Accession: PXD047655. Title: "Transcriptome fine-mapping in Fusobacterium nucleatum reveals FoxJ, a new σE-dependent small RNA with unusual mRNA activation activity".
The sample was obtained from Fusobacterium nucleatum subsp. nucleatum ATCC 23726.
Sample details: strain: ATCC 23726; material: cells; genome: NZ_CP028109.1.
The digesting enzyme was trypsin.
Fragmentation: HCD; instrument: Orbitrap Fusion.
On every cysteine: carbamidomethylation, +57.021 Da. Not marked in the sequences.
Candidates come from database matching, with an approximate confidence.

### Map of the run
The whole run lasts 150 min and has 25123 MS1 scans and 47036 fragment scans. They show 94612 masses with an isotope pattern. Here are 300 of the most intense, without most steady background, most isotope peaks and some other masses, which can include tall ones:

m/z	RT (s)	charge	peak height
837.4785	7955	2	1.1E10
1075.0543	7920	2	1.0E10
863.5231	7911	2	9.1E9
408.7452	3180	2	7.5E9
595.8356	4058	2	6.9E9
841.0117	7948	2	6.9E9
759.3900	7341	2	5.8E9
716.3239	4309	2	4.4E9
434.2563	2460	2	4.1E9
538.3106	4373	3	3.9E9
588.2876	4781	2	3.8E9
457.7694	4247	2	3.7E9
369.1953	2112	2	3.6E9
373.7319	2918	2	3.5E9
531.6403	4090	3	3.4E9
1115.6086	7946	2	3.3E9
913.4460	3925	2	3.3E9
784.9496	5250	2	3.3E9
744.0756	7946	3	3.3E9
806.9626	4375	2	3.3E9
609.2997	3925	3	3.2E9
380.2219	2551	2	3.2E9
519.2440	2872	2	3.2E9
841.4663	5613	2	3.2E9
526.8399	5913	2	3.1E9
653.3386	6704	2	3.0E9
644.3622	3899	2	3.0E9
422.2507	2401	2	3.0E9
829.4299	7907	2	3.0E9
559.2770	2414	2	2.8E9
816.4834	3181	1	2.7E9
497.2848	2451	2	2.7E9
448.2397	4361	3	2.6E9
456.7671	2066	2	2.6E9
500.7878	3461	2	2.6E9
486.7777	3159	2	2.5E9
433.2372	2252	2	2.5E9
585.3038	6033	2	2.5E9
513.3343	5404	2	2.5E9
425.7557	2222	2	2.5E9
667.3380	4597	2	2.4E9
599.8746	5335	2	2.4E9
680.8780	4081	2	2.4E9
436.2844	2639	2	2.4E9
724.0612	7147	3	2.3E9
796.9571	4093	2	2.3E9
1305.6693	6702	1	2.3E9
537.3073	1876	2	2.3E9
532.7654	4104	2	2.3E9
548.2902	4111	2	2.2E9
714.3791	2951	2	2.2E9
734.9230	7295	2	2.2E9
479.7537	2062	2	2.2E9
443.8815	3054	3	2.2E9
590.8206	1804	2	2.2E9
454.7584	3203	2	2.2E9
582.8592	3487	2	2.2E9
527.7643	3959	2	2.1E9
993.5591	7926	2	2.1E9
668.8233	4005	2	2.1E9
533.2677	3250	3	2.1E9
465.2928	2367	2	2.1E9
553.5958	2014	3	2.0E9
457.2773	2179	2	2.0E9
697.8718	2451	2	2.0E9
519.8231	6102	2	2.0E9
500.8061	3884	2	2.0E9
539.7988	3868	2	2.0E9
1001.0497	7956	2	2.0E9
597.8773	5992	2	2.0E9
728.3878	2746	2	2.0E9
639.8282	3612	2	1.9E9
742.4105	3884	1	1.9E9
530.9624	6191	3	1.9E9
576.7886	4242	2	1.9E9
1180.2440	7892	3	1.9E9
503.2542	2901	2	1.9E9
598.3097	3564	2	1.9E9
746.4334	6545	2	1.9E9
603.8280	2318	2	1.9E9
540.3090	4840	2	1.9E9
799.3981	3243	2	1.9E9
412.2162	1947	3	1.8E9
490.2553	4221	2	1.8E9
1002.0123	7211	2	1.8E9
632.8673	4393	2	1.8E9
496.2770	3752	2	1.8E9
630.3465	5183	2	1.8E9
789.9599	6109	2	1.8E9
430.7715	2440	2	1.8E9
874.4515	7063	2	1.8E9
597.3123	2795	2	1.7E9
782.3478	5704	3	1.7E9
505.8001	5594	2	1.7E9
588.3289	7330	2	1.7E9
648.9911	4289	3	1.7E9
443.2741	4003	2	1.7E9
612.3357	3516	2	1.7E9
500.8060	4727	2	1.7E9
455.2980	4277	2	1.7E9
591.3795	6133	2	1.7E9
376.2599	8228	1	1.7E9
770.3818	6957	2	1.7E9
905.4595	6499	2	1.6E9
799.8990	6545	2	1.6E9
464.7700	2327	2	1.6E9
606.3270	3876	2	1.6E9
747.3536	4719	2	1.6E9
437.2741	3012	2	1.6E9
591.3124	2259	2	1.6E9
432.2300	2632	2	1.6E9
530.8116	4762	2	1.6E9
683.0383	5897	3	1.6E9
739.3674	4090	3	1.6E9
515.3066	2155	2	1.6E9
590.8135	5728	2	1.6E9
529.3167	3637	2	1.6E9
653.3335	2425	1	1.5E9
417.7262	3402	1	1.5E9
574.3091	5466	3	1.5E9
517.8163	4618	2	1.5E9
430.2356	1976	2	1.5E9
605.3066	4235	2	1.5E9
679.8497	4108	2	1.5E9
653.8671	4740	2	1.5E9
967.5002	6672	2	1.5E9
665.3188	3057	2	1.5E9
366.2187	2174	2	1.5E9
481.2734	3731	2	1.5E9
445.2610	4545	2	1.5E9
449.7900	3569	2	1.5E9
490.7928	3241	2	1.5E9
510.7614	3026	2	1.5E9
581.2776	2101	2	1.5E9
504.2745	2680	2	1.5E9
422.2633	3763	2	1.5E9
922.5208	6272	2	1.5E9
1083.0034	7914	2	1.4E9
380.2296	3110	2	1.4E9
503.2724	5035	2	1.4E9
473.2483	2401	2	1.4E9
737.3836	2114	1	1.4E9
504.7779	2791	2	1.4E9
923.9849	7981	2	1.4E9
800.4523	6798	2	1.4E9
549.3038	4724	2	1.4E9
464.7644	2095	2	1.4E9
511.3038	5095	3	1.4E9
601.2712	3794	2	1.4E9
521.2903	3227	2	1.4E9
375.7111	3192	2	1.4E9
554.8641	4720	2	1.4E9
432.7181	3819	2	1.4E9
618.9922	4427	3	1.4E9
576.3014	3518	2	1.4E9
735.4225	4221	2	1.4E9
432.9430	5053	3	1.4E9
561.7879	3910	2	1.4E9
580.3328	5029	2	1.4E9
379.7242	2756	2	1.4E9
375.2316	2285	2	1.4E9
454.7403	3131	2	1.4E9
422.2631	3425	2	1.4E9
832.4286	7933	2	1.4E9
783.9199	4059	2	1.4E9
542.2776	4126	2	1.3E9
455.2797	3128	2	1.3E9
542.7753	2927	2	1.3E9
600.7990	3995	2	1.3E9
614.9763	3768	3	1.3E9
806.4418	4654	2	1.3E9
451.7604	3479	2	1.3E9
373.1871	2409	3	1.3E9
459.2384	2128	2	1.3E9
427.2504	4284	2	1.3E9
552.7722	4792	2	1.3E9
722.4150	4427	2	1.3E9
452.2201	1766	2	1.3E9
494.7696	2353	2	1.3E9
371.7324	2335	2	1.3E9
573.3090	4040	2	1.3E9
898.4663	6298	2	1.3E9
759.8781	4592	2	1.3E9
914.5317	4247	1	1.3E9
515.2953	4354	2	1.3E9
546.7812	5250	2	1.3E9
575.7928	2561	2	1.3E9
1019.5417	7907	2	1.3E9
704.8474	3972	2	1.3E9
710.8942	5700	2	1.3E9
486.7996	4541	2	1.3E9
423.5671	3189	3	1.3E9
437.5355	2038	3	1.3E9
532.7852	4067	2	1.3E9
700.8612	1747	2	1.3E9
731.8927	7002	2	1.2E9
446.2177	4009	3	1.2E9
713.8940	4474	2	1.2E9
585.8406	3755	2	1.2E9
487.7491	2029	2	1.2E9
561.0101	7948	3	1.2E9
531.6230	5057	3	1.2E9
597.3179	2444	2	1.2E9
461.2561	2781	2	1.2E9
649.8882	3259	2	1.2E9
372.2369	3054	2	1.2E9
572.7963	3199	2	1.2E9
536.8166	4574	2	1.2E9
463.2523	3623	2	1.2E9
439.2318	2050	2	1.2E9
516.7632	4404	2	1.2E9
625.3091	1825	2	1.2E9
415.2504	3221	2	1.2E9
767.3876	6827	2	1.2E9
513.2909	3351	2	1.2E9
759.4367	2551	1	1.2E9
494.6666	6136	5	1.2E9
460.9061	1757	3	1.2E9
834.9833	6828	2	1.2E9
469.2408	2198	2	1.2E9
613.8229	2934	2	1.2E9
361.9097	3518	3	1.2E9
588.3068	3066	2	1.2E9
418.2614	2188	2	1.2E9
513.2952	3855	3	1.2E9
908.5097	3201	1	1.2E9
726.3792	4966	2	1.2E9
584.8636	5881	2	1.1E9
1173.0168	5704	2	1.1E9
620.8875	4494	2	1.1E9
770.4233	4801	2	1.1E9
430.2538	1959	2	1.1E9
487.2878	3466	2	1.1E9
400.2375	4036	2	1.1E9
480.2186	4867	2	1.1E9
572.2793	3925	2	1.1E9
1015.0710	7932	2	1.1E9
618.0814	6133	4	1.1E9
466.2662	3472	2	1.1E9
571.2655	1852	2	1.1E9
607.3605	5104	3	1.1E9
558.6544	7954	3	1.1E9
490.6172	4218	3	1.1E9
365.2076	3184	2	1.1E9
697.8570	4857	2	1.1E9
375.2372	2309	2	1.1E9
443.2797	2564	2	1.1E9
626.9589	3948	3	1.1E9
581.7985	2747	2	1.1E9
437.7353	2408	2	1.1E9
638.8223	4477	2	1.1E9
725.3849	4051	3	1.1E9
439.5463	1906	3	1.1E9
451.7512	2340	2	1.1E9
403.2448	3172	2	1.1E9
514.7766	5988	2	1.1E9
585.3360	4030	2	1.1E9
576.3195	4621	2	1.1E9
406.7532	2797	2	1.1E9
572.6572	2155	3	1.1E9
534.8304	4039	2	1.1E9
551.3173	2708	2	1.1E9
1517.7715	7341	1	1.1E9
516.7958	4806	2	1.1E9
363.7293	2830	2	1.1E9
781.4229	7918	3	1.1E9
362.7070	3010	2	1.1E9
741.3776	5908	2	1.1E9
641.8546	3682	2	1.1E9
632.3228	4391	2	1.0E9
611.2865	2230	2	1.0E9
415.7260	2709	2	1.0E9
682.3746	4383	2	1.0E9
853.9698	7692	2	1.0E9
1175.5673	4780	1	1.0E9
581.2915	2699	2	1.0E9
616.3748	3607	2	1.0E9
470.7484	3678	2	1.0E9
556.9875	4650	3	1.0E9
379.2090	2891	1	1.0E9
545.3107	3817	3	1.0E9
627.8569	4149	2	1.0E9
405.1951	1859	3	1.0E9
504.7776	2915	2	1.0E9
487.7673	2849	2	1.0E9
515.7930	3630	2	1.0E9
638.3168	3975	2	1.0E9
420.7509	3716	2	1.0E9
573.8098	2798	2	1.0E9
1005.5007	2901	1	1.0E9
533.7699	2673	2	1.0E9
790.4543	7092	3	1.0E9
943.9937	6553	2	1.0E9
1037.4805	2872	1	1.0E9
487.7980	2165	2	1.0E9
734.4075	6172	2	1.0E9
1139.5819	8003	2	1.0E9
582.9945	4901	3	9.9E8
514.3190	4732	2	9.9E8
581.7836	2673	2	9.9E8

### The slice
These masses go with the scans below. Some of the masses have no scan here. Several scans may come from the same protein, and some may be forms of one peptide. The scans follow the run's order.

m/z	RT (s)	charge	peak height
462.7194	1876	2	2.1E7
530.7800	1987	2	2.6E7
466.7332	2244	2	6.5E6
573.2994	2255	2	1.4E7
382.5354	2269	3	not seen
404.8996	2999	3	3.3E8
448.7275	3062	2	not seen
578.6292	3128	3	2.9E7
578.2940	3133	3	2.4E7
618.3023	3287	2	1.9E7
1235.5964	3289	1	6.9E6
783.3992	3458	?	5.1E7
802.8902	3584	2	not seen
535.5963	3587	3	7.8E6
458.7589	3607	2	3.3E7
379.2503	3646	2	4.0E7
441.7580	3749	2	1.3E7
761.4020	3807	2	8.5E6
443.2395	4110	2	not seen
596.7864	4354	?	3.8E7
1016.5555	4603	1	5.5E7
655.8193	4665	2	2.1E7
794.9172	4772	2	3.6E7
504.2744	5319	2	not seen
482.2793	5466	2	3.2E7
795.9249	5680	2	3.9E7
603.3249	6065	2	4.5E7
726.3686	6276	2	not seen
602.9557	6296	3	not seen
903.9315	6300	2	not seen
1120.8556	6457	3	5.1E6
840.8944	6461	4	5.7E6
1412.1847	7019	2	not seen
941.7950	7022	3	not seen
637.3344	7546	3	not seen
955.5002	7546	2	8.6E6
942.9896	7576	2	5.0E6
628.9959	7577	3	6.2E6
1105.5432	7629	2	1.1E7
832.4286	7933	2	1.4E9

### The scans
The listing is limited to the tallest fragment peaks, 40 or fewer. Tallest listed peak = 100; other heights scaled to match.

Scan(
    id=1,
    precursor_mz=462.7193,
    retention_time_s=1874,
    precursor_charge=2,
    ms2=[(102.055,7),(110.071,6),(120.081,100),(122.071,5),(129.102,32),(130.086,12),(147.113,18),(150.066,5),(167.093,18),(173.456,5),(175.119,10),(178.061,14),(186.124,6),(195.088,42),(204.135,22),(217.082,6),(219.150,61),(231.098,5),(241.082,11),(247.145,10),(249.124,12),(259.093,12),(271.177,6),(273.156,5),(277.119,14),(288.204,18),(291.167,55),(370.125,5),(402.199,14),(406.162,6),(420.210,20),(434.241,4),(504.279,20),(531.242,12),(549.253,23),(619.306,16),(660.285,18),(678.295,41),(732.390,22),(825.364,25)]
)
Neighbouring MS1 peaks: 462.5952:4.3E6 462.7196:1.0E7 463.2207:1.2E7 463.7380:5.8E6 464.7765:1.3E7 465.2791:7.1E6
Candidate: VFEEESGK
P(correct): 99%
Not ruled out: nothing close
Ions assigned:
102.055,immonium E
120.081,immonium F
129.102,y(1)-H2O
130.086,y(1)-NH3
147.113,y(1)
186.124,y(2)-H2O
204.135,y(2)
217.082,int. ES
219.150,a(2)
231.098,int. EE-CO
241.082,int. EE-H2O
247.145,b(2)
249.124,int. FE-CO
259.093,int. EE
273.156,y(3)-H2O
277.119,int. FE
291.167,y(3)
402.199,y(4)-H2O
406.162,int. FEE
420.210,y(4)
531.242,y(5)-H2O
549.253,y(5)
660.285,y(6)-H2O
678.295,y(6)
825.364,y(7)

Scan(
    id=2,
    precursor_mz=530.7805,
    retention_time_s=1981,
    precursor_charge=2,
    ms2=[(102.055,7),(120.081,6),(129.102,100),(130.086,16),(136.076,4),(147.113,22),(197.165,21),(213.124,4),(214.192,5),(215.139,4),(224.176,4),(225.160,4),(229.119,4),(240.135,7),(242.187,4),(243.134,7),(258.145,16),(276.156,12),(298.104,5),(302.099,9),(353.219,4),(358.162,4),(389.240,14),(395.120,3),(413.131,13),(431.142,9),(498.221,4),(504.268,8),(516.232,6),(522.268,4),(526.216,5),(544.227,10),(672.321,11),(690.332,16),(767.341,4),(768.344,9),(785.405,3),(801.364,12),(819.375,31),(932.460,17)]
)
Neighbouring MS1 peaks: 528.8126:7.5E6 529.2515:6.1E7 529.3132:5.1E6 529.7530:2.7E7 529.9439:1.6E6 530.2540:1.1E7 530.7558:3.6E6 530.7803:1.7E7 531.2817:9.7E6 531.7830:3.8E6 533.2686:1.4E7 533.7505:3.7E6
Candidate: KIEGEDLEK
P(correct): 99%
Not ruled out: nothing close
Ions assigned:
102.055,immonium E
129.102,y(1)-H2O
130.086,y(1)-NH3
147.113,y(1)
214.192,a(2)
215.139,int. IE-CO
224.176,b(2)-H2O
225.160,b(2)-NH3
229.119,int. DL
242.187,b(2)
243.134,int. IE
258.145,y(2)-H2O
276.156,y(2)
302.099,int. GED
353.219,b(3)-H2O
358.162,int. EDL
389.240,y(3)
431.142,int. EGED
504.268,y(4)
522.268,precursor-NH3++
672.321,b(6)
690.332,y(6)
785.405,b(7)
801.364,y(7)-H2O
819.375,y(7)
932.460,y(8)

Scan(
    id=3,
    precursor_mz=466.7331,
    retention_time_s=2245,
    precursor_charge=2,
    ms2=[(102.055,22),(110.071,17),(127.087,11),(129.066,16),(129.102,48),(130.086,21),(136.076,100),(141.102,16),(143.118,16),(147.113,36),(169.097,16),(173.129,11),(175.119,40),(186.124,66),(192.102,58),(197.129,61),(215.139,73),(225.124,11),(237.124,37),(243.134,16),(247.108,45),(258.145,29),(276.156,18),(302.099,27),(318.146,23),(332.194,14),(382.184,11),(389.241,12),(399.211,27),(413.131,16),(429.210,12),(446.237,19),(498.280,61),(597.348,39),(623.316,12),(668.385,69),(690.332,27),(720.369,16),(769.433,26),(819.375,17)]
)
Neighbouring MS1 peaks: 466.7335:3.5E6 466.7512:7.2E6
Against scan 2, this peptide measures about 128.09 Da lighter. The peaks in common include scan 2's y(1), y(2), y(3), y(6) and y(7).
Candidate: IEGEDLEK
P(correct): 99%
Not ruled out: nothing close
Ions assigned:
102.055,immonium E
129.102,y(1)-H2O
130.086,y(1)-NH3
147.113,y(1)
215.139,a(2)
225.124,b(2)-H2O
243.134,b(2)
258.145,y(2)-H2O
276.156,y(2)
302.099,int. GED
389.241,y(3)
690.332,y(6)
819.375,y(7)

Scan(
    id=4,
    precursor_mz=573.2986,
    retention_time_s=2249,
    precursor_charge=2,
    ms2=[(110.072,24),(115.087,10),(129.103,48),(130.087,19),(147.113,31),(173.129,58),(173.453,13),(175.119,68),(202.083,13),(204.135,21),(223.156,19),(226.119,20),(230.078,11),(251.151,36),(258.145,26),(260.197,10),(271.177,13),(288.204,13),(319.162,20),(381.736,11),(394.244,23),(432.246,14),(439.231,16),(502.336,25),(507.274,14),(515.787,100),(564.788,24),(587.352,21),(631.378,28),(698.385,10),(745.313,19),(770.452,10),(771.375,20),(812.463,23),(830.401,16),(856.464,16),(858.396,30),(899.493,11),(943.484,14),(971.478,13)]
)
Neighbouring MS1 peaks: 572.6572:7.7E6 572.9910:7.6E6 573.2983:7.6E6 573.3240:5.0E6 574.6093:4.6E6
Candidate: DNERETIIR
P(correct): 99%
Not ruled out: nothing close
Ions assigned:
175.119,y(1)
202.083,a(2)
230.078,b(2)
271.177,y(2)-NH3
288.204,y(2)
394.244,y(6)++
502.336,y(4)
507.274,y(8)-NH3++
515.787,y(8)++
564.788,precursor-NH3++
631.378,y(5)
745.313,b(6)
770.452,y(6)-NH3
830.401,a(7)
858.396,b(7)
899.493,y(7)-NH3
943.484,a(8)
971.478,b(8)

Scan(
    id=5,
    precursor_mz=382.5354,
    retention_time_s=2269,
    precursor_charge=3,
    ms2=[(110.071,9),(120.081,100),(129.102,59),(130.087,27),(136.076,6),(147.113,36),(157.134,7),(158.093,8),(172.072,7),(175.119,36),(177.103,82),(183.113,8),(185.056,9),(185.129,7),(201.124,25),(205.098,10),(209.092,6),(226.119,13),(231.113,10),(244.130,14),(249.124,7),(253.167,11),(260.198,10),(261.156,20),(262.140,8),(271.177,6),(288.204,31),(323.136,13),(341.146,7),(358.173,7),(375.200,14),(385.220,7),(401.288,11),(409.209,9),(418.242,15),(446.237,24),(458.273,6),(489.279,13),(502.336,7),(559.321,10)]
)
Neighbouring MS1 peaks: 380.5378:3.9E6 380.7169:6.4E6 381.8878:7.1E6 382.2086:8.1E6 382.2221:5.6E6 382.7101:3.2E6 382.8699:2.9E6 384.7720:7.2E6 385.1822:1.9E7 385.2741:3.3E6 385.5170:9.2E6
Same neutral mass as scan 4, in a different charge state and at about the same time. The peaks in common include that scan's y(1), y(2) and y(4).
Candidate: DNERETIIR
P(correct): 90%
Not ruled out: nothing close
Ions assigned:
158.093,y(1)-NH3
175.119,y(1)
271.177,y(2)-NH3
288.204,y(2)
401.288,y(3)
502.336,y(4)

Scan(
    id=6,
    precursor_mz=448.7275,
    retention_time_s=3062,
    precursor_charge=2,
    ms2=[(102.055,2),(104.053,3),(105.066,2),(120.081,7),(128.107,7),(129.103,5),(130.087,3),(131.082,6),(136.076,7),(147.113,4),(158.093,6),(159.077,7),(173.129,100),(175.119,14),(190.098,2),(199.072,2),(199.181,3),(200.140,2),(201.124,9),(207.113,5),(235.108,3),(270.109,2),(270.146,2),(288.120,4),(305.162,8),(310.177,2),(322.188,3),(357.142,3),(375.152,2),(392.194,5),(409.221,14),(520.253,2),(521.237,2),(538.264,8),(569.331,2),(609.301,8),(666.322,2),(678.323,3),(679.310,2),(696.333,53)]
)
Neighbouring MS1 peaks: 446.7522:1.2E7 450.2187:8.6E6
Candidate: SISAESFR
P(correct): 99%
Not ruled out: nothing close
Ions assigned:
102.055,immonium E
120.081,immonium F
131.082,int. SA-CO
158.093,y(1)-NH3
159.077,int. SA
173.129,a(2)
175.119,y(1)
201.124,b(2)
207.113,int. SF-CO
235.108,int. SF
270.109,int. SAE-H2O
270.146,b(3)-H2O
288.120,int. SAE
305.162,y(2)-NH3
322.188,y(2)
375.152,int. SAES
392.194,y(3)-NH3
409.221,y(3)
520.253,y(4)-H2O
521.237,y(4)-NH3
538.264,y(4)
609.301,y(5)
678.323,y(6)-H2O
679.310,y(6)-NH3
696.333,y(6)

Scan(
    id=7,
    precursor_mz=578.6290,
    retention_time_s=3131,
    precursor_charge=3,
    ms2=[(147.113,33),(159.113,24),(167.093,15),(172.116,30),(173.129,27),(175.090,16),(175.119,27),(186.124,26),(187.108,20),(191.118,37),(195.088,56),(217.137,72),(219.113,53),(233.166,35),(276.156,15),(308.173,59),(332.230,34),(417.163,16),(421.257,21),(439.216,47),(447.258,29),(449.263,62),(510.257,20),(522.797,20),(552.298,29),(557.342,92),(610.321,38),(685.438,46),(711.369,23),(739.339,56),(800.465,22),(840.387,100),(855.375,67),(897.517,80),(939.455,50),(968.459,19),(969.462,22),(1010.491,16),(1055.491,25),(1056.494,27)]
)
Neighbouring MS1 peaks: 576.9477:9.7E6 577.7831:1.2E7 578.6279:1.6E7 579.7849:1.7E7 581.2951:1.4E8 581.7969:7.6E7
Candidate: MIGHILENNTYDGKK as its M+1 isotope
P(correct): 99%
Not ruled out: nothing close
Ions assigned:
147.113,y(1)
217.137,a(2)
308.173,int. IGH
332.230,y(3)
421.257,int. IGHI
439.216,b(4)
447.258,y(4)
552.298,b(5)
610.321,y(5)
711.369,y(6)
939.455,y(8)

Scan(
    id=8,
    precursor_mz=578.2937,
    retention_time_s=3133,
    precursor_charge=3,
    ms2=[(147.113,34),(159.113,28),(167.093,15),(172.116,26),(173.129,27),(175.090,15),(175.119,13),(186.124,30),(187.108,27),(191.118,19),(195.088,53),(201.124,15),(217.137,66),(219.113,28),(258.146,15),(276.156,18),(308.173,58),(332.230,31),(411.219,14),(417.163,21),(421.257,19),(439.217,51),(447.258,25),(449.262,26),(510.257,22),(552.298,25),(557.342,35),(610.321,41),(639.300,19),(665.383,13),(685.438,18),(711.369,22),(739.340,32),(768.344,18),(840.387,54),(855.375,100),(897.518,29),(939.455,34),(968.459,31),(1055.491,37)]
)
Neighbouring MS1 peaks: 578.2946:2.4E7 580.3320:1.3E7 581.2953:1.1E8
Candidate: MIGHILENNTYDGKK
P(correct): 99%
Not ruled out: nothing close
Ions assigned:
147.113,y(1)
217.137,a(2)
308.173,int. IGH
332.230,y(3)
411.219,a(4)
421.257,int. IGHI
439.217,b(4)
447.258,y(4)
552.298,b(5)
610.321,y(5)
665.383,b(6)
711.369,y(6)
939.455,y(8)
Probable co-eluting peptide: VSISEEAYEK (2+), giving b(2) 187.108, y(2) 276.156, y(4) 510.257, y(5) 639.300, y(6) 768.344, y(7) 855.375, y(8) 968.459, y(9) 1055.491

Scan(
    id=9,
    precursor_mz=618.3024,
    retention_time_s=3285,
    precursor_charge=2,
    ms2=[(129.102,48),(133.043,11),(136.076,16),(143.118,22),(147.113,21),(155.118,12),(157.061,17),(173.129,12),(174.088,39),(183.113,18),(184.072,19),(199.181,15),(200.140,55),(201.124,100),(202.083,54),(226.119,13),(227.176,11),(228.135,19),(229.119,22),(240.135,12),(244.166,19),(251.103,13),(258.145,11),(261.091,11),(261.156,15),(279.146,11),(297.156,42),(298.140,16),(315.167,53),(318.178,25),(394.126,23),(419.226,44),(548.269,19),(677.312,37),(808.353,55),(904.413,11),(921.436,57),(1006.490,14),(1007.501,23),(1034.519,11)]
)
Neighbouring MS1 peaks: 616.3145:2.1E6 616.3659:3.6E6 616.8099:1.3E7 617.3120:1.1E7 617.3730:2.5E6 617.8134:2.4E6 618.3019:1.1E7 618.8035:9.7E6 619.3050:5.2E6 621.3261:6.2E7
Candidate: NSILMEETGNK
P(correct): 99%
Not ruled out: nothing close
Ions assigned:
129.102,y(1)-H2O
147.113,y(1)
173.129,int. SI-CO
174.088,a(2)
183.113,int. SI-H2O
184.072,b(2)-H2O
199.181,int. IL-CO
201.124,int. SI
202.083,b(2)
227.176,int. IL
261.091,int. ME
261.156,y(2)
297.156,b(3)-H2O
298.140,b(3)-NH3
315.167,b(3)
318.178,y(3)
419.226,y(4)
548.269,y(5)
677.312,y(6)
808.353,y(7)
904.413,y(8)-NH3
921.436,y(8)
1034.519,y(9)

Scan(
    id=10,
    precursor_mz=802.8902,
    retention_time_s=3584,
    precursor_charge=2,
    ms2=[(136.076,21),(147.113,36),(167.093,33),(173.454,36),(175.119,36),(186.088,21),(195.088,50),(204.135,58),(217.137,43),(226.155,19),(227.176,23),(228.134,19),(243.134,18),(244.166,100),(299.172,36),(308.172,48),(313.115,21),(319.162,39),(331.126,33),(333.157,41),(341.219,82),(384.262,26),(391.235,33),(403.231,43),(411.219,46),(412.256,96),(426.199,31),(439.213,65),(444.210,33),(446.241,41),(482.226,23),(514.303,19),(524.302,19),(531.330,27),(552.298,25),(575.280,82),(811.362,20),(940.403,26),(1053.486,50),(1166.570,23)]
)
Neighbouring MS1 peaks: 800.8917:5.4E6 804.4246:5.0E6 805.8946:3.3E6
Relative to scan 8, this peptide measures about 128.09 Da lighter. The peaks in common include scan 8's b(4), b(5) and y(1). Moved by the same mass: that scan's y(3) to 204.135 (y(2) here), y(4) to 319.162 (y(3) here), y(5) to 482.226 (y(4) here), y(8) to 811.362 (y(7) here).
Candidate: MIGHILENNTYDGK
P(correct): 99%
Not ruled out: nothing close
Ions assigned:
136.076,immonium Y
147.113,y(1)
204.135,y(2)
217.137,a(2)
308.172,int. IGH
319.162,y(3)
411.219,a(4)
439.213,b(4)
482.226,y(4)
524.302,a(5)
552.298,b(5)
575.280,y(10)-NH3++
811.362,y(7)
940.403,y(8)
1053.486,y(9)
1166.570,y(10)

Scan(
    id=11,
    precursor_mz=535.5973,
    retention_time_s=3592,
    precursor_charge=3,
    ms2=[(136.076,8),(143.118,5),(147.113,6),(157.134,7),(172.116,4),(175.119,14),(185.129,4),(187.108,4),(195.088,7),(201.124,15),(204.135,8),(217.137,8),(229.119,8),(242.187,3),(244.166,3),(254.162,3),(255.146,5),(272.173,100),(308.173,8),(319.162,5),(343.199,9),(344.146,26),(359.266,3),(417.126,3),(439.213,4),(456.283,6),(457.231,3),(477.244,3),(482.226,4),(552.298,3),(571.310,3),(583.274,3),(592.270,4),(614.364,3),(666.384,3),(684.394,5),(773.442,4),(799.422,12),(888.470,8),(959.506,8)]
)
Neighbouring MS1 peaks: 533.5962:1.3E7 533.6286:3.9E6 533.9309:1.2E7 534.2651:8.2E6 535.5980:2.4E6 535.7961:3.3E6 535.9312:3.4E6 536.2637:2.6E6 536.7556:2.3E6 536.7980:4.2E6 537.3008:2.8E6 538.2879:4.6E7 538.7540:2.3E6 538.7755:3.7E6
Same neutral mass as scan 10, at another charge and at about the same time. The peaks in common include scan 10's b(4), b(5), y(1), y(2), y(3) and y(4).
Candidate: MIGHILENNTYDGK
P(correct): 99%
Not ruled out: nothing close
Ions assigned:
136.076,immonium Y
147.113,y(1)
187.108,y(2)-NH3
204.135,y(2)
217.137,a(2)
319.162,y(3)
439.213,b(4)
482.226,y(4)
552.298,b(5)
583.274,y(5)

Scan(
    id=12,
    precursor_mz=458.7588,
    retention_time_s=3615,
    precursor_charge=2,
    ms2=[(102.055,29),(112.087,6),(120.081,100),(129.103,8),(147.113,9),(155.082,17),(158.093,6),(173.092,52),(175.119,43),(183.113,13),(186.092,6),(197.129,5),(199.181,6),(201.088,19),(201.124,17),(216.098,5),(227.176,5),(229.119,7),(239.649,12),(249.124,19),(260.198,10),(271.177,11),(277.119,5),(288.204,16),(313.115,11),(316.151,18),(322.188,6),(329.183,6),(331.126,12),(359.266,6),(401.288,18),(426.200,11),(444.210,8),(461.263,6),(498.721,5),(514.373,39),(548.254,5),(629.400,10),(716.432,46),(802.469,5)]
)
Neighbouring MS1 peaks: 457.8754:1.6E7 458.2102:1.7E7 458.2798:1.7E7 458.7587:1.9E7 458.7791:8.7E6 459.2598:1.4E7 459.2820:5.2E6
Candidate: AESDLILR
P(correct): 99%
Not ruled out: nothing close
Ions assigned:
102.055,immonium E
112.087,immonium R-NH3
158.093,y(1)-NH3
173.092,a(2)
175.119,y(1)
199.181,int. LI-CO
201.088,b(2)
201.124,int. DL-CO
227.176,int. LI
229.119,int. DL
271.177,y(2)-NH3
288.204,y(2)
316.151,int. SDL
401.288,y(3)
514.373,y(4)
629.400,y(5)
716.432,y(6)

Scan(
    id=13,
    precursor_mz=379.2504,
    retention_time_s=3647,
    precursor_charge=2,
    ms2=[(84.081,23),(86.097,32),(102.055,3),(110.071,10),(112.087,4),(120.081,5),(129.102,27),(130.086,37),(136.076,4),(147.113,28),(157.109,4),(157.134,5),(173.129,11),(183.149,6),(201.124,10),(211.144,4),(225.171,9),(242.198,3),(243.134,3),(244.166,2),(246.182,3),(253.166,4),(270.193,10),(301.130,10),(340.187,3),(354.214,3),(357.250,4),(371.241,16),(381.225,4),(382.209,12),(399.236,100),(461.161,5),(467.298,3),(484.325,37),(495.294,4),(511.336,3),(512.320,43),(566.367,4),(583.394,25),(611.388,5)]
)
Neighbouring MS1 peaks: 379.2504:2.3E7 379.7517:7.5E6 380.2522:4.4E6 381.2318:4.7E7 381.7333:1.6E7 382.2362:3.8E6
Candidate: not identified

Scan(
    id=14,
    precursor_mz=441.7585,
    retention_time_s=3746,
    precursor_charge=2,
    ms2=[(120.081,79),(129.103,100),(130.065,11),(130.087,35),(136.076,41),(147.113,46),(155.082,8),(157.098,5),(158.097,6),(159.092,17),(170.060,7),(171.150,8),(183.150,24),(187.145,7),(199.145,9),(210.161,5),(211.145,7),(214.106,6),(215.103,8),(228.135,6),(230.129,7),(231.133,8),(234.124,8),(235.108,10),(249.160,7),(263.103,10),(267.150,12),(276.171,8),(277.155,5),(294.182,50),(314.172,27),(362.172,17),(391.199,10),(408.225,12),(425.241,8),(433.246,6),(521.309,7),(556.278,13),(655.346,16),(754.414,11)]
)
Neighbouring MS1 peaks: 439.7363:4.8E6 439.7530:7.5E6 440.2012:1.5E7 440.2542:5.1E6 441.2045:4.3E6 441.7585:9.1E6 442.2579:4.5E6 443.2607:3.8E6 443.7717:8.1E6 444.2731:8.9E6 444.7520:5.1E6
Candidate: KVVDFFK
P(correct): 99%
Not ruled out: nothing close
Ions assigned:
120.081,immonium F
129.103,y(1)-H2O
130.087,y(1)-NH3
147.113,y(1)
171.150,int. VV-CO
199.145,int. VV
210.161,b(2)-H2O
211.145,b(2)-NH3
215.103,int. VD
235.108,int. DF-CO
263.103,int. DF
276.171,y(2)-H2O
277.155,y(2)-NH3
294.182,y(2)
314.172,int. VVD
362.172,int. VDF
425.241,b(4)-NH3
433.246,precursor-NH3++
556.278,y(4)
655.346,y(5)
754.414,y(6)

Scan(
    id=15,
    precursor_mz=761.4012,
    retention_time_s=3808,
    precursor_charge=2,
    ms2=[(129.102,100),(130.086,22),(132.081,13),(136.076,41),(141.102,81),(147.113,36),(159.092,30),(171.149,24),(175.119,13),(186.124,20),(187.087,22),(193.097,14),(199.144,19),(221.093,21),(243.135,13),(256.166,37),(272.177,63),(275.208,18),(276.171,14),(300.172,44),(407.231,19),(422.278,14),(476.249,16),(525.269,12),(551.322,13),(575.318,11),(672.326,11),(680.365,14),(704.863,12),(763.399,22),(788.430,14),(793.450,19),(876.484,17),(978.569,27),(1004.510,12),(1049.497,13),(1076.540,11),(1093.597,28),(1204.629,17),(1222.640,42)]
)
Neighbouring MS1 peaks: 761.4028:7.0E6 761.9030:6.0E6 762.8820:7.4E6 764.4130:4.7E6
Candidate: LWEDGKLEEFKK
P(correct): 99%
Not ruled out: nothing close
Ions assigned:
129.102,y(1)-H2O
130.086,y(1)-NH3
147.113,y(1)
159.092,immonium W
186.124,int. GK
243.135,int. LE
272.177,a(2)
275.208,y(2)
276.171,int. FK
300.172,b(2)
422.278,y(3)
551.322,y(4)
680.365,y(5)
704.863,y(11)++
793.450,y(6)
978.569,y(8)
1093.597,y(9)
1204.629,y(10)-H2O
1222.640,y(10)

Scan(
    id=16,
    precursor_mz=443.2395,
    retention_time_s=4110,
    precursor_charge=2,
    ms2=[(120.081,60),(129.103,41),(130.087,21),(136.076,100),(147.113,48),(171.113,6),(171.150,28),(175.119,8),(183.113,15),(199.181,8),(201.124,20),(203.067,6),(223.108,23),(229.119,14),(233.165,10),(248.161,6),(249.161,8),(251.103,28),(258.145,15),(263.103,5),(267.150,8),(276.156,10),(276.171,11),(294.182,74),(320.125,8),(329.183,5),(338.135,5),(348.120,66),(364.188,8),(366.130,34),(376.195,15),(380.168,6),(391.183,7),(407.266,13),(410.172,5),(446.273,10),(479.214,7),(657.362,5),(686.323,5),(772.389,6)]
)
Candidate: IDSYIFK
P(correct): 99%
Not ruled out: nothing close
Ions assigned:
120.081,immonium F
129.103,y(1)-H2O
130.087,y(1)-NH3
136.076,immonium Y
147.113,y(1)
201.124,a(2)
203.067,int. DS
223.108,int. SY-CO
229.119,b(2)
251.103,int. SY
276.171,y(2)-H2O
294.182,y(2)
329.183,y(5)++
348.120,int. DSY-H2O
364.188,int. SYI
366.130,int. DSY
407.266,y(3)
479.214,b(4)
657.362,y(5)
772.389,y(6)

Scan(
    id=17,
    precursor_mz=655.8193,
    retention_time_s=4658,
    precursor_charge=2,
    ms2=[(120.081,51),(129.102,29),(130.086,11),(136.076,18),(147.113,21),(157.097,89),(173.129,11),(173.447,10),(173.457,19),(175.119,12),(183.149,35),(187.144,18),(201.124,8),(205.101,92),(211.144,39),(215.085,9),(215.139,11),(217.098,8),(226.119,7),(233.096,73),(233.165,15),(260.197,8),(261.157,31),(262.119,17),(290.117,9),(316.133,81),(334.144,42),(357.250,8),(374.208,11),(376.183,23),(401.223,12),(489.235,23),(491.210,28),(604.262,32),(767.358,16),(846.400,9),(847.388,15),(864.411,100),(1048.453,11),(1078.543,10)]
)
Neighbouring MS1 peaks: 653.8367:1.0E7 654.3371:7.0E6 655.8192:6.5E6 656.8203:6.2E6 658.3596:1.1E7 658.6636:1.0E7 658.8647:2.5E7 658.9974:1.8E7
Candidate: TMTLPLYDDNK
P(correct): 99%
Not ruled out: nothing close
Ions assigned:
129.102,y(1)-H2O
130.086,y(1)-NH3
136.076,immonium Y
147.113,y(1)
183.149,int. LP-CO
187.144,int. TL-CO
205.101,a(2)
211.144,int. LP
215.085,b(2)-H2O
215.139,int. TL
233.096,b(2)
261.157,y(2)
316.133,b(3)-H2O
334.144,b(3)
374.208,int. PLY
376.183,y(3)
489.235,int. PLYD
491.210,y(4)
604.262,int. PLYDD
767.358,y(6)
846.400,y(7)-H2O
847.388,y(7)-NH3
864.411,y(7)
1078.543,y(9)

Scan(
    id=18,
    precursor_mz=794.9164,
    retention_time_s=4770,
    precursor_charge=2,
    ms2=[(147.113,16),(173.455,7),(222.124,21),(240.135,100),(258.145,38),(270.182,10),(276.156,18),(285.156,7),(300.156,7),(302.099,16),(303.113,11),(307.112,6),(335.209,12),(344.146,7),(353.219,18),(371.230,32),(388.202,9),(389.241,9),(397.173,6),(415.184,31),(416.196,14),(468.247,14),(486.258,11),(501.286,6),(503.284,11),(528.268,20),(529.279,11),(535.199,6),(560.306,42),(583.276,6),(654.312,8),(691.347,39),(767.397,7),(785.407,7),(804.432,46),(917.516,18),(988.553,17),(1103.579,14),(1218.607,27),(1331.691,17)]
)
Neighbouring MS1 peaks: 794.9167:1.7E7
Candidate: EKIDDAILMGNIEK
P(correct): 99%
Not ruled out: nothing close
Ions assigned:
147.113,y(1)
240.135,b(2)-H2O
258.145,b(2)
276.156,y(2)
285.156,int. GNI
300.156,int. DAI
302.099,int. DDA
303.113,int. MGN
344.146,int. IDD
353.219,b(3)-H2O
371.230,b(3)
389.241,y(3)
415.184,int. IDDA
416.196,int. LMGN
468.247,b(4)-H2O
486.258,b(4)
503.284,y(4)
560.306,y(5)
583.276,b(5)-H2O
654.312,b(6)-H2O
691.347,y(6)
767.397,b(7)-H2O
785.407,b(7)
804.432,y(7)
917.516,y(8)
988.553,y(9)
1103.579,y(10)
1218.607,y(11)
1331.691,y(12)

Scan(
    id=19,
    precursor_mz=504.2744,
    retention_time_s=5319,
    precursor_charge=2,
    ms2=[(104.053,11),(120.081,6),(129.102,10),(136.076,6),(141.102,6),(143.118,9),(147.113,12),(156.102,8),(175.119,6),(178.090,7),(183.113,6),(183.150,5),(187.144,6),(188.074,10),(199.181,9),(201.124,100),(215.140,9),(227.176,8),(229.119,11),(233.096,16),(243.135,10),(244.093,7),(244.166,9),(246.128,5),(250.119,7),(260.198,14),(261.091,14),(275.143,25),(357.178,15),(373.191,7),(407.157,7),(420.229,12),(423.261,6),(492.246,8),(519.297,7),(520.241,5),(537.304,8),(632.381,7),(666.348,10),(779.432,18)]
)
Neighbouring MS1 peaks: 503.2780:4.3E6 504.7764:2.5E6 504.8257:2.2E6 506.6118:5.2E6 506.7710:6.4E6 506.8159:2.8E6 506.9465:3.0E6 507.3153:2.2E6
Candidate: DILENYLK
P(correct): 99%
Not ruled out: nothing close
Ions assigned:
129.102,y(1)-H2O
136.076,immonium Y
147.113,y(1)
201.124,a(2)
229.119,b(2)
260.198,y(2)
357.178,int. LEN
407.157,int. ENY
423.261,y(3)
519.297,y(4)-H2O
520.241,int. LENY
537.304,y(4)
666.348,y(5)
779.432,y(6)

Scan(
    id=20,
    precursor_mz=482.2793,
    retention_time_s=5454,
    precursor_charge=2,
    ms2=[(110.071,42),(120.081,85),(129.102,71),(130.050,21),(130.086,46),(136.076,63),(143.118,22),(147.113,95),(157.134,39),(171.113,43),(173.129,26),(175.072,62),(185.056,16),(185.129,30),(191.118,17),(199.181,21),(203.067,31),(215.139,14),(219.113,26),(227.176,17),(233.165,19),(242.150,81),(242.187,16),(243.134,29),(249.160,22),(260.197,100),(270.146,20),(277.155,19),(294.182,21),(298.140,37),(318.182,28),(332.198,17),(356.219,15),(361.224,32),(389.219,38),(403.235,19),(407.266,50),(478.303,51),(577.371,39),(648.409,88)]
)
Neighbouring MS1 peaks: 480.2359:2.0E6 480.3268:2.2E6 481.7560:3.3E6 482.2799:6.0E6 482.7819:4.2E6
Candidate: DSIAVAFLK
P(correct): 99%
Not ruled out: nothing close
Ions assigned:
120.081,immonium F
129.102,y(1)-H2O
130.086,y(1)-NH3
143.118,int. AV-CO
147.113,y(1)
157.134,int. IA-CO
171.113,int. AV
175.072,a(2)
185.056,b(2)-H2O
185.129,int. IA
191.118,int. AF-CO
203.067,b(2)
219.113,int. AF
242.150,int. AVA
242.187,y(2)-H2O
260.197,y(2)
298.140,b(3)-H2O
318.182,int. VAF
332.198,int. AFL
389.219,int. AVAF
407.266,y(3)
478.303,y(4)
577.371,y(5)
648.409,y(6)

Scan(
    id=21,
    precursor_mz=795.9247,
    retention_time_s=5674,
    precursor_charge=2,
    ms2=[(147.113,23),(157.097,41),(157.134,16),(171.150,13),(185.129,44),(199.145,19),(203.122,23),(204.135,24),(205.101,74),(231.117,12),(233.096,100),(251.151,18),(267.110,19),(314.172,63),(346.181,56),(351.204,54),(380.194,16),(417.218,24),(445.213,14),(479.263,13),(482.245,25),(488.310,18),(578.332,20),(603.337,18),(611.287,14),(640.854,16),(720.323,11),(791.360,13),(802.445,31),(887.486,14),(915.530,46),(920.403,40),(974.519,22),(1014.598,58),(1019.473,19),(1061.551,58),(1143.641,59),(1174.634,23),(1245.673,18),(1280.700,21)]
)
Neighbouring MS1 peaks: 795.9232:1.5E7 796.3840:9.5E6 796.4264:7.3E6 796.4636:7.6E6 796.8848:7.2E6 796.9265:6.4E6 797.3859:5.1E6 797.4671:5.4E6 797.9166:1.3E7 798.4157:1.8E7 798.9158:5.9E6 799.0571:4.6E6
Candidate: TMLALSSGNIDEVIK
P(correct): 99%
Not ruled out: nothing close
Ions assigned:
147.113,y(1)
205.101,a(2)
233.096,b(2)
346.181,b(3)
417.218,b(4)
488.310,y(4)
603.337,y(5)
887.486,y(8)
974.519,y(9)
1061.551,y(10)
1174.634,y(11)
1245.673,y(12)
Probable co-eluting peptide: VVLHEVLTAELAAAR (2+), giving b(2) 199.145, b(5) 578.332, y(8) 802.445, y(9) 915.530, y(10) 1014.598, y(11) 1143.641, y(12) 1280.700

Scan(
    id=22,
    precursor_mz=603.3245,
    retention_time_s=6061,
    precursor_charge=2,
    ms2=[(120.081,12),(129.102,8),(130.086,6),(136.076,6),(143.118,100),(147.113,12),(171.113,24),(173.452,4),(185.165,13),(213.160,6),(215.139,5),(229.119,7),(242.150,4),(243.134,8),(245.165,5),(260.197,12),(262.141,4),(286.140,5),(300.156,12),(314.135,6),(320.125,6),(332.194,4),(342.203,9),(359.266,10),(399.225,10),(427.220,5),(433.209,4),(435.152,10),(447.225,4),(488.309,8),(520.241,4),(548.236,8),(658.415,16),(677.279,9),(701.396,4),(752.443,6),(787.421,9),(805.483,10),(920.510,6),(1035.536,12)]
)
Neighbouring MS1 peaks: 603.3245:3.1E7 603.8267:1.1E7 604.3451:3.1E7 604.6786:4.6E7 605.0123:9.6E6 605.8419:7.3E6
Candidate: GIDDFGLEVLK
P(correct): 99%
Not ruled out: nothing close
Ions assigned:
120.081,immonium F
129.102,y(1)-H2O
130.086,y(1)-NH3
143.118,a(2)
147.113,y(1)
171.113,b(2)
185.165,int. VL-CO
213.160,int. VL
215.139,int. LE-CO
229.119,int. ID
243.134,int. LE
260.197,y(2)
286.140,b(3)
300.156,int. GLE
320.125,int. DFG
342.203,int. LEV
359.266,y(3)
399.225,int. GLEV
433.209,int. DFGL
435.152,int. DDFG
447.225,int. FGLE
488.309,y(4)
520.241,a(5)
548.236,b(5)
658.415,y(6)
805.483,y(7)
920.510,y(8)
1035.536,y(9)

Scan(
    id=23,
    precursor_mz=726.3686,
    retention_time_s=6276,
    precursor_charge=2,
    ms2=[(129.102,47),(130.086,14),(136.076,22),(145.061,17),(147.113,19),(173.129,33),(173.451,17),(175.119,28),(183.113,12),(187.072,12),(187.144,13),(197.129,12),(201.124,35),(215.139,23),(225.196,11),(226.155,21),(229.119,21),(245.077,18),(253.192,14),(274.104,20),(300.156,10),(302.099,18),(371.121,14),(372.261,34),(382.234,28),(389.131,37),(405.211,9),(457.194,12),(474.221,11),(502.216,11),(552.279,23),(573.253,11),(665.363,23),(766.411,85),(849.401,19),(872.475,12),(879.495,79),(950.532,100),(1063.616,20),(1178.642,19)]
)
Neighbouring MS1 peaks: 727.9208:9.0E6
Candidate: SGEDLAITIFTER
P(correct): 90%
Not ruled out: nothing close
Ions assigned:
145.061,b(2)
175.119,y(1)
187.072,int. GE
187.144,int. IT-CO
197.129,int. IT-H2O
201.124,int. DL-CO
215.139,int. IT
229.119,int. DL
245.077,int. ED
274.104,b(3)
300.156,int. DLA
302.099,int. GED
371.121,b(4)-H2O
389.131,b(4)
405.211,y(3)
474.221,a(5)
502.216,b(5)
552.279,y(4)
573.253,b(6)
665.363,y(5)
766.411,y(6)
879.495,y(7)
950.532,y(8)
1063.616,y(9)
1178.642,y(10)

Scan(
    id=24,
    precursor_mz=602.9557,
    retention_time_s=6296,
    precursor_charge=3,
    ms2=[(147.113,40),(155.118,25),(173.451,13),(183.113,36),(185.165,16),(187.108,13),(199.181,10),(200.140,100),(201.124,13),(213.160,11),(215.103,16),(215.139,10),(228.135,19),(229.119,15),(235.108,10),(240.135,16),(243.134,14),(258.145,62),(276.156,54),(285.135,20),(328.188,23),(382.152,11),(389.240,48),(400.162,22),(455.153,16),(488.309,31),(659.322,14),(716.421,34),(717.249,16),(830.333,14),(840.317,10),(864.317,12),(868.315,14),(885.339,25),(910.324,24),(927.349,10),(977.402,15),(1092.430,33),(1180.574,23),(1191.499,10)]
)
Candidate: NLDFHSDDFLDVIEK
P(correct): 99%
Not ruled out: nothing close
Ions assigned:
147.113,y(1)
185.165,int. VI-CO
187.108,int. DV-CO
200.140,a(2)
201.124,int. LD-CO
213.160,int. VI
215.103,int. DV
215.139,int. IE-CO
228.135,b(2)
229.119,int. LD
243.134,int. IE
258.145,y(2)-H2O
276.156,y(2)
285.135,int. FH
328.188,int. LDV
389.240,y(3)
400.162,int. DFH
455.153,int. HSDD
488.309,y(4)
659.322,y(11)++
716.421,y(6)
927.349,b(8)-NH3
1180.574,y(10)

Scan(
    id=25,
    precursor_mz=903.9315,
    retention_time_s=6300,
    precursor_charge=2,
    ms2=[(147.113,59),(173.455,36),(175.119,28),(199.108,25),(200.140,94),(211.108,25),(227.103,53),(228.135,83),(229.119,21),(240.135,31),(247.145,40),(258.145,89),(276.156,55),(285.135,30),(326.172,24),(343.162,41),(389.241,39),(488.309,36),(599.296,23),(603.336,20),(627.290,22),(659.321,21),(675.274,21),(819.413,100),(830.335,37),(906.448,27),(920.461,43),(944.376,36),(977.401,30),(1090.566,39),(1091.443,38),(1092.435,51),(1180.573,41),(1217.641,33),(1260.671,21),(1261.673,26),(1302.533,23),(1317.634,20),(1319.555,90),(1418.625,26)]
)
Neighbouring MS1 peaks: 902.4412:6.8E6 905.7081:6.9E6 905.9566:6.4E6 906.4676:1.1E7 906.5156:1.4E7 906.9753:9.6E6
The same neutral mass as scan 24, at another charge and at about the same time. Shared peaks include that scan's b(2), y(1), y(2), y(3), y(4), y(10) and y(11)++.
Candidate: NLDFHSDDFLDVIEK
P(correct): 99%
Not ruled out: nothing close
Ions assigned:
147.113,y(1)
200.140,a(2)
211.108,b(2)-NH3
228.135,b(2)
229.119,int. LD
258.145,y(2)-H2O
276.156,y(2)
285.135,int. FH
343.162,b(3)
389.241,y(3)
488.309,y(4)
599.296,a(5)
603.336,y(5)
627.290,b(5)
659.321,y(11)++
944.376,b(8)
1091.443,b(9)
1180.573,y(10)
1302.533,b(11)-NH3
1317.634,y(11)
1319.555,b(11)
1418.625,b(12)
Probable co-eluting peptide: ICSENAIFGQPEVGLGITPGFGGTQR (3+), giving y(1) 175.119, b(6) 675.274, y(8) 819.413, y(9) 920.461, y(11) 1090.566, y(13) 1260.671

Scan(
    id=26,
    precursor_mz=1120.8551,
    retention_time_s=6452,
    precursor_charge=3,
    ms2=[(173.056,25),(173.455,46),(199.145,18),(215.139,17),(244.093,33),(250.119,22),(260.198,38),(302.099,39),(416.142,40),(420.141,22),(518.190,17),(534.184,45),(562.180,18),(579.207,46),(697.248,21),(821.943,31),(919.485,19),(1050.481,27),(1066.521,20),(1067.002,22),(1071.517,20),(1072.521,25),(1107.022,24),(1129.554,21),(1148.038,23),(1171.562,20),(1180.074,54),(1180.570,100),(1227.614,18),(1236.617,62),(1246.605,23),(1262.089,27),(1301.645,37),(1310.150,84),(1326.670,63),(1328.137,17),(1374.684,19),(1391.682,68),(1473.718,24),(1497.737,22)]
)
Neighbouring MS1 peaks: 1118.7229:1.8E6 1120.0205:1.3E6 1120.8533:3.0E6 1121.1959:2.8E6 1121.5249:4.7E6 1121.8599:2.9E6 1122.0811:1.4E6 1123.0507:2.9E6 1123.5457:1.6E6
Candidate: DGENYYFLTNEEQDINREIEREDIDLK
P(correct): 90%
Not ruled out: nothing close
Ions assigned:
173.056,b(2)
215.139,int. LT
244.093,int. EN
260.198,y(2)
302.099,b(3)
416.142,b(4)
562.180,b(5)-NH3
579.207,b(5)
821.943,y(13)++
1072.521,y(17)++
1129.554,y(18)++
1171.562,y(19)-NH3++
1180.074,y(19)++
1180.570,y(19)++ 13C
1227.614,y(20)-H2O++
1236.617,y(20)++
1301.645,y(21)-NH3++
1310.150,y(21)++
1391.682,y(22)++

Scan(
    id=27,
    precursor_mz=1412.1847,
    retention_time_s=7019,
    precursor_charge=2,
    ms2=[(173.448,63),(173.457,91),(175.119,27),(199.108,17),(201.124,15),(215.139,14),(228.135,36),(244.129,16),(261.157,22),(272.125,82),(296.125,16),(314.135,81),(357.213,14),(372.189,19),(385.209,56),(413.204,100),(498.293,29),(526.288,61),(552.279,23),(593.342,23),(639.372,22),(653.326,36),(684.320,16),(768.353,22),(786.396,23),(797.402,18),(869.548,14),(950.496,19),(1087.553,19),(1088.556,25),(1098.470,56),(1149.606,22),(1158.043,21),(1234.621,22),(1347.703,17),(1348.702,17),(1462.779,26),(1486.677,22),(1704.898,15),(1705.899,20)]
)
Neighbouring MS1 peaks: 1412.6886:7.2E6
Candidate: AAEIPTDVILFNIDNVSDQDTYQNK
P(correct): 90%
Not ruled out: nothing close
Ions assigned:
244.129,a(3)
261.157,y(2)
272.125,b(3)
296.125,int. PTD-H2O
314.135,int. PTD
357.213,a(4)
372.189,y(3)-NH3
385.209,b(4)
413.204,int. PTDV
526.288,int. PTDVI
552.279,y(4)
639.372,int. PTDVIL
653.326,y(5)
768.353,y(6)
797.402,b(8)
1098.470,y(9)

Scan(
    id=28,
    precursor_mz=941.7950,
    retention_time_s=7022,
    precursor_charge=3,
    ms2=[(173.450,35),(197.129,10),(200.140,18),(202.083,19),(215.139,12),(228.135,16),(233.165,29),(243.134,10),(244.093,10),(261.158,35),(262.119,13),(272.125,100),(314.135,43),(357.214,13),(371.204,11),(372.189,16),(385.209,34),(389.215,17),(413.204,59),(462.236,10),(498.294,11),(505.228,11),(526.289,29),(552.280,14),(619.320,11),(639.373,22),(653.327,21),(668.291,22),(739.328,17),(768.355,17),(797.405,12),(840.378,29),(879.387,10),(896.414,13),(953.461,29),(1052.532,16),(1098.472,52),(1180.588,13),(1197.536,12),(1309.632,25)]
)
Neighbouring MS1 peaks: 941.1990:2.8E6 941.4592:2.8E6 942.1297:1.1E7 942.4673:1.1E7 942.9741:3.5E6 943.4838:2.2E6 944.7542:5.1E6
The same neutral mass as scan 27, in a different charge state and at about the same time. Shared peaks include scan 27's b(3), b(4), b(8), y(2), y(4), y(5), y(6) and y(9).
Candidate: AAEIPTDVILFNIDNVSDQDTYQNK
P(correct): 90%
Not ruled out: nothing close
Ions assigned:
261.158,y(2)
272.125,b(3)
314.135,int. PTD
357.214,a(4)
371.204,y(3)-H2O
372.189,y(3)-NH3
385.209,b(4)
389.215,y(3)
413.204,int. PTDV
526.289,int. PTDVI
552.280,y(4)
639.373,int. PTDVIL
653.327,y(5)
768.355,y(6)
797.405,b(8)
879.387,y(7)-NH3
896.414,y(7)
1098.472,y(9)
1197.536,y(10)

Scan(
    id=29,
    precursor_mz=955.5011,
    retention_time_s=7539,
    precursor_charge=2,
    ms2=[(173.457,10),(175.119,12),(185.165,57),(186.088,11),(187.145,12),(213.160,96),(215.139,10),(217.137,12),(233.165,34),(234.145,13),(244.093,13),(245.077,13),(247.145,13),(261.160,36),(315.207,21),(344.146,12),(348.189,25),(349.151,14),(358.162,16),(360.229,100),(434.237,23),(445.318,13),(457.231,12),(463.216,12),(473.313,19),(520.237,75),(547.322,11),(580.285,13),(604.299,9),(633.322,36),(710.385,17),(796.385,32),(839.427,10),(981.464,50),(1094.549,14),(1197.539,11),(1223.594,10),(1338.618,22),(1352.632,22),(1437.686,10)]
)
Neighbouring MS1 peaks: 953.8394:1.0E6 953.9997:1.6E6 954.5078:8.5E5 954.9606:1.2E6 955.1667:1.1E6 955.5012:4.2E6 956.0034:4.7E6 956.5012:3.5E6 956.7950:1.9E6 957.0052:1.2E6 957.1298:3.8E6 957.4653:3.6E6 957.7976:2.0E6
Candidate: IVFLVDEIGQYIGDNSK
P(correct): 99%
Not ruled out: nothing close
Ions assigned:
185.165,a(2)
186.088,int. GQ
213.160,b(2)
233.165,int. FL-CO
234.145,y(2)
245.077,int. DE
247.145,int. VF
261.160,int. FL
344.146,int. VDE
348.189,y(3)
349.151,int. GQY
358.162,int. DEI
360.229,b(3)
445.318,a(4)
457.231,int. LVDE
463.216,y(4)
473.313,b(4)
520.237,y(5)
633.322,y(6)
796.385,y(7)
981.464,y(9)
1094.549,y(10)
1223.594,y(11)
1338.618,y(12)
1437.686,y(13)

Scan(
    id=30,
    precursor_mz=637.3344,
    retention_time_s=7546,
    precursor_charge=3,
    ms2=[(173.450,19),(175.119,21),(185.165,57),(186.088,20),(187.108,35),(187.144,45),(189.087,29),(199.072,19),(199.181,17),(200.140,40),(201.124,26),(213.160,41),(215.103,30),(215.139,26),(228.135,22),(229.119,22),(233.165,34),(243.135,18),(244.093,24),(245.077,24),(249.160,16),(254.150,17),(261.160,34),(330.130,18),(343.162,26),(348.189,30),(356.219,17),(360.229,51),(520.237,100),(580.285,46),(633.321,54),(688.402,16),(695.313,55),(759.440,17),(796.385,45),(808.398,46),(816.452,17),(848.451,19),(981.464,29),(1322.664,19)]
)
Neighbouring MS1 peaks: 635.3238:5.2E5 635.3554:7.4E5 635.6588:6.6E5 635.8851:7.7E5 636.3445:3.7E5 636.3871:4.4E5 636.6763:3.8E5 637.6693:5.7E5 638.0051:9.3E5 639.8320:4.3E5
Same neutral mass as scan 29, at another charge and at about the same time. The peaks in common include scan 29's b(2), b(3), y(3), y(5), y(6), y(7) and y(9).
Candidate: IVFLVDEIGQYIGDNSK
P(correct): 99%
Not ruled out: nothing close
Ions assigned:
185.165,a(2)
213.160,b(2)
348.189,y(3)
360.229,b(3)
520.237,y(5)
633.321,y(6)
796.385,y(7)
816.452,b(7)
981.464,y(9)

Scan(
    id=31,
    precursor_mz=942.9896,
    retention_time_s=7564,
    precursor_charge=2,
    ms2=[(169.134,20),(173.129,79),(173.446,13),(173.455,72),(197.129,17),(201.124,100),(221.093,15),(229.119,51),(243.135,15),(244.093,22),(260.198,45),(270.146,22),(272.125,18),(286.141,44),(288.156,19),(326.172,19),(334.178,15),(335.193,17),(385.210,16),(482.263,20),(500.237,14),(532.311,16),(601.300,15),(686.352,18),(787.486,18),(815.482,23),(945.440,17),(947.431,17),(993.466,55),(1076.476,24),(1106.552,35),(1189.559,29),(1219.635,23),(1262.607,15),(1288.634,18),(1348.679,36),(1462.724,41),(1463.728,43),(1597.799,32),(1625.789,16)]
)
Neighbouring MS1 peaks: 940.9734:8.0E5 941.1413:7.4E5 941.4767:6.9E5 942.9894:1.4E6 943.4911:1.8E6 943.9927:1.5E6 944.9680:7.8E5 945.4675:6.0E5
Candidate: SISAESFRDILENYLK
P(correct): 99%
Not ruled out: nothing close
Ions assigned:
173.129,a(2)
201.124,b(2)
229.119,int. DI
243.135,int. LE
244.093,int. EN
260.198,y(2)
270.146,b(3)-H2O
288.156,b(3)
993.466,b(9)
1106.552,b(10)
1219.635,b(11)
1348.679,b(12)
1462.724,b(13)
1463.728,b(13) 13C
1597.799,a(14)
1625.789,b(14)

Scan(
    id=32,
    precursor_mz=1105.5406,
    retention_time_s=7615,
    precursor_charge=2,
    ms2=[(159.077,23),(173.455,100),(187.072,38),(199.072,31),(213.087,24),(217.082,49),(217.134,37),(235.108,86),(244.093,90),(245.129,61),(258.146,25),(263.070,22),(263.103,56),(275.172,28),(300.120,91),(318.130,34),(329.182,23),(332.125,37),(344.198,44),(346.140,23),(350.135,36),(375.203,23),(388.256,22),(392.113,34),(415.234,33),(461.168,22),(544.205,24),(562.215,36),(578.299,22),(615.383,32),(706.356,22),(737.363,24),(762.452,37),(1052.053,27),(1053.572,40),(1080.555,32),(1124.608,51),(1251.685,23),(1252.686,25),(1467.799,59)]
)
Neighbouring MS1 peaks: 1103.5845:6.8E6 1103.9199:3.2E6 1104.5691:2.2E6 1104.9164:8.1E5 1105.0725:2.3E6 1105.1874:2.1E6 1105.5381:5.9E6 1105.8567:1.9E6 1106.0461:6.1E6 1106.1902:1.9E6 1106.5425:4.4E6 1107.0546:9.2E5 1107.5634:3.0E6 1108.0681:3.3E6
Candidate: DFSETYPFVAYQFNLLQK
P(correct): 99%
Not ruled out: nothing close
Ions assigned:
235.108,a(2)
258.146,y(2)-NH3
263.103,b(2)
275.172,y(2)
300.120,int. SET-H2O
318.130,int. SET
332.125,b(3)-H2O
344.198,int. PFV
350.135,b(3)
375.203,int. FNL
388.256,y(3)
415.234,int. PFVA
461.168,b(4)-H2O
562.215,b(5)-H2O
578.299,int. PFVAY
615.383,y(5)
706.356,int. PFVAYQ
762.452,y(6)
1053.572,y(8)
1124.608,y(9)
1467.799,y(12)

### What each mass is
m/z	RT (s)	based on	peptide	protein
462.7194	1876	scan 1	VFEEESGK	ATP--cob(I)alamin adenosyltransferase (D5RDQ2)
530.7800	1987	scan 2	KIEGEDLEK	ATP--cob(I)alamin adenosyltransferase (D5RDQ2)
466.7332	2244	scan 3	IEGEDLEK	ATP--cob(I)alamin adenosyltransferase (D5RDQ2)
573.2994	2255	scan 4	DNERETIIR	ATP--cob(I)alamin adenosyltransferase (D5RDQ2)
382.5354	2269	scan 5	DNERETIIR	ATP--cob(I)alamin adenosyltransferase (D5RDQ2)
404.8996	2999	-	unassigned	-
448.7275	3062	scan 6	SISAESFR	ATP--cob(I)alamin adenosyltransferase (D5RDQ2)
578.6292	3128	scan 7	MIGHILENNTYDGKK as its M+1 isotope	ATP--cob(I)alamin adenosyltransferase (D5RDQ2)
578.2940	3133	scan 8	MIGHILENNTYDGKK	ATP--cob(I)alamin adenosyltransferase (D5RDQ2)
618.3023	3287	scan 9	NSILMEETGNK	ATP--cob(I)alamin adenosyltransferase (D5RDQ2)
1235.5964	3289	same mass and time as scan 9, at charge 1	NSILMEETGNK	ATP--cob(I)alamin adenosyltransferase (D5RDQ2)
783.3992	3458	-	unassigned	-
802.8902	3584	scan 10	MIGHILENNTYDGK	ATP--cob(I)alamin adenosyltransferase (D5RDQ2)
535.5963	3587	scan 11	MIGHILENNTYDGK	ATP--cob(I)alamin adenosyltransferase (D5RDQ2)
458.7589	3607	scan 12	AESDLILR	ATP--cob(I)alamin adenosyltransferase (D5RDQ2)
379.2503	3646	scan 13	unassigned	-
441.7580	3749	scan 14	KVVDFFK	ATP--cob(I)alamin adenosyltransferase (D5RDQ2)
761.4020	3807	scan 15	LWEDGKLEEFKK	ATP--cob(I)alamin adenosyltransferase (D5RDQ2)
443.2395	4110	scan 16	IDSYIFK	ATP--cob(I)alamin adenosyltransferase (D5RDQ2)
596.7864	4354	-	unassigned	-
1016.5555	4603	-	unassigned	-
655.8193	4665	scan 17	TMTLPLYDDNK	ATP--cob(I)alamin adenosyltransferase (D5RDQ2)
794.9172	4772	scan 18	EKIDDAILMGNIEK	ATP--cob(I)alamin adenosyltransferase (D5RDQ2)
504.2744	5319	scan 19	DILENYLK	ATP--cob(I)alamin adenosyltransferase (D5RDQ2)
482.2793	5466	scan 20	DSIAVAFLK	ATP--cob(I)alamin adenosyltransferase (D5RDQ2)
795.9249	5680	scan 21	TMLALSSGNIDEVIK	ATP--cob(I)alamin adenosyltransferase (D5RDQ2)
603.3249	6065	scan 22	GIDDFGLEVLK	ATP--cob(I)alamin adenosyltransferase (D5RDQ2)
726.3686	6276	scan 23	SGEDLAITIFTER	ATP--cob(I)alamin adenosyltransferase (D5RDQ2)
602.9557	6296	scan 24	NLDFHSDDFLDVIEK	ATP--cob(I)alamin adenosyltransferase (D5RDQ2)
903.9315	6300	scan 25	NLDFHSDDFLDVIEK	ATP--cob(I)alamin adenosyltransferase (D5RDQ2)
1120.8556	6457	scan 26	DGENYYFLTNEEQDINREIEREDIDLK	ATP--cob(I)alamin adenosyltransferase (D5RDQ2)
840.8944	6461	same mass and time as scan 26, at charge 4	DGENYYFLTNEEQDINREIEREDIDLK	ATP--cob(I)alamin adenosyltransferase (D5RDQ2)
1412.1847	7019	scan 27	AAEIPTDVILFNIDNVSDQDTYQNK	ATP--cob(I)alamin adenosyltransferase (D5RDQ2)
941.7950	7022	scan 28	AAEIPTDVILFNIDNVSDQDTYQNK	ATP--cob(I)alamin adenosyltransferase (D5RDQ2)
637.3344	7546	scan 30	IVFLVDEIGQYIGDNSK	ATP--cob(I)alamin adenosyltransferase (D5RDQ2)
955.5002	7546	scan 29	IVFLVDEIGQYIGDNSK	ATP--cob(I)alamin adenosyltransferase (D5RDQ2)
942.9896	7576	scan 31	SISAESFRDILENYLK	ATP--cob(I)alamin adenosyltransferase (D5RDQ2)
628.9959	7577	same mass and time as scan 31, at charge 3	SISAESFRDILENYLK	ATP--cob(I)alamin adenosyltransferase (D5RDQ2)
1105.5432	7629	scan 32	DFSETYPFVAYQFNLLQK	ATP--cob(I)alamin adenosyltransferase (D5RDQ2)
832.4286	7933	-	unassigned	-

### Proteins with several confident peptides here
- Scans 1, 2, 3, 4, 5, 6, 7, 8, 9, 10, 11, 12, 14, 15, 16, 17, 18, 19, 20, 21, 22, 23, 24, 25, 26, 27, 28, 29, 30, 31 and 32: 25 peptides of ATP--cob(I)alamin adenosyltransferase (HMPREF0397_1337, D5RDQ2). These scans cover residues 85-153, 175-194, 202-216, 236-251, 259-275, 328-342, 350-358, 376-404, 475-485, 538-564, 570-576, 582-592, 607-619, 633-640 and 668-676 of its 1250 residues.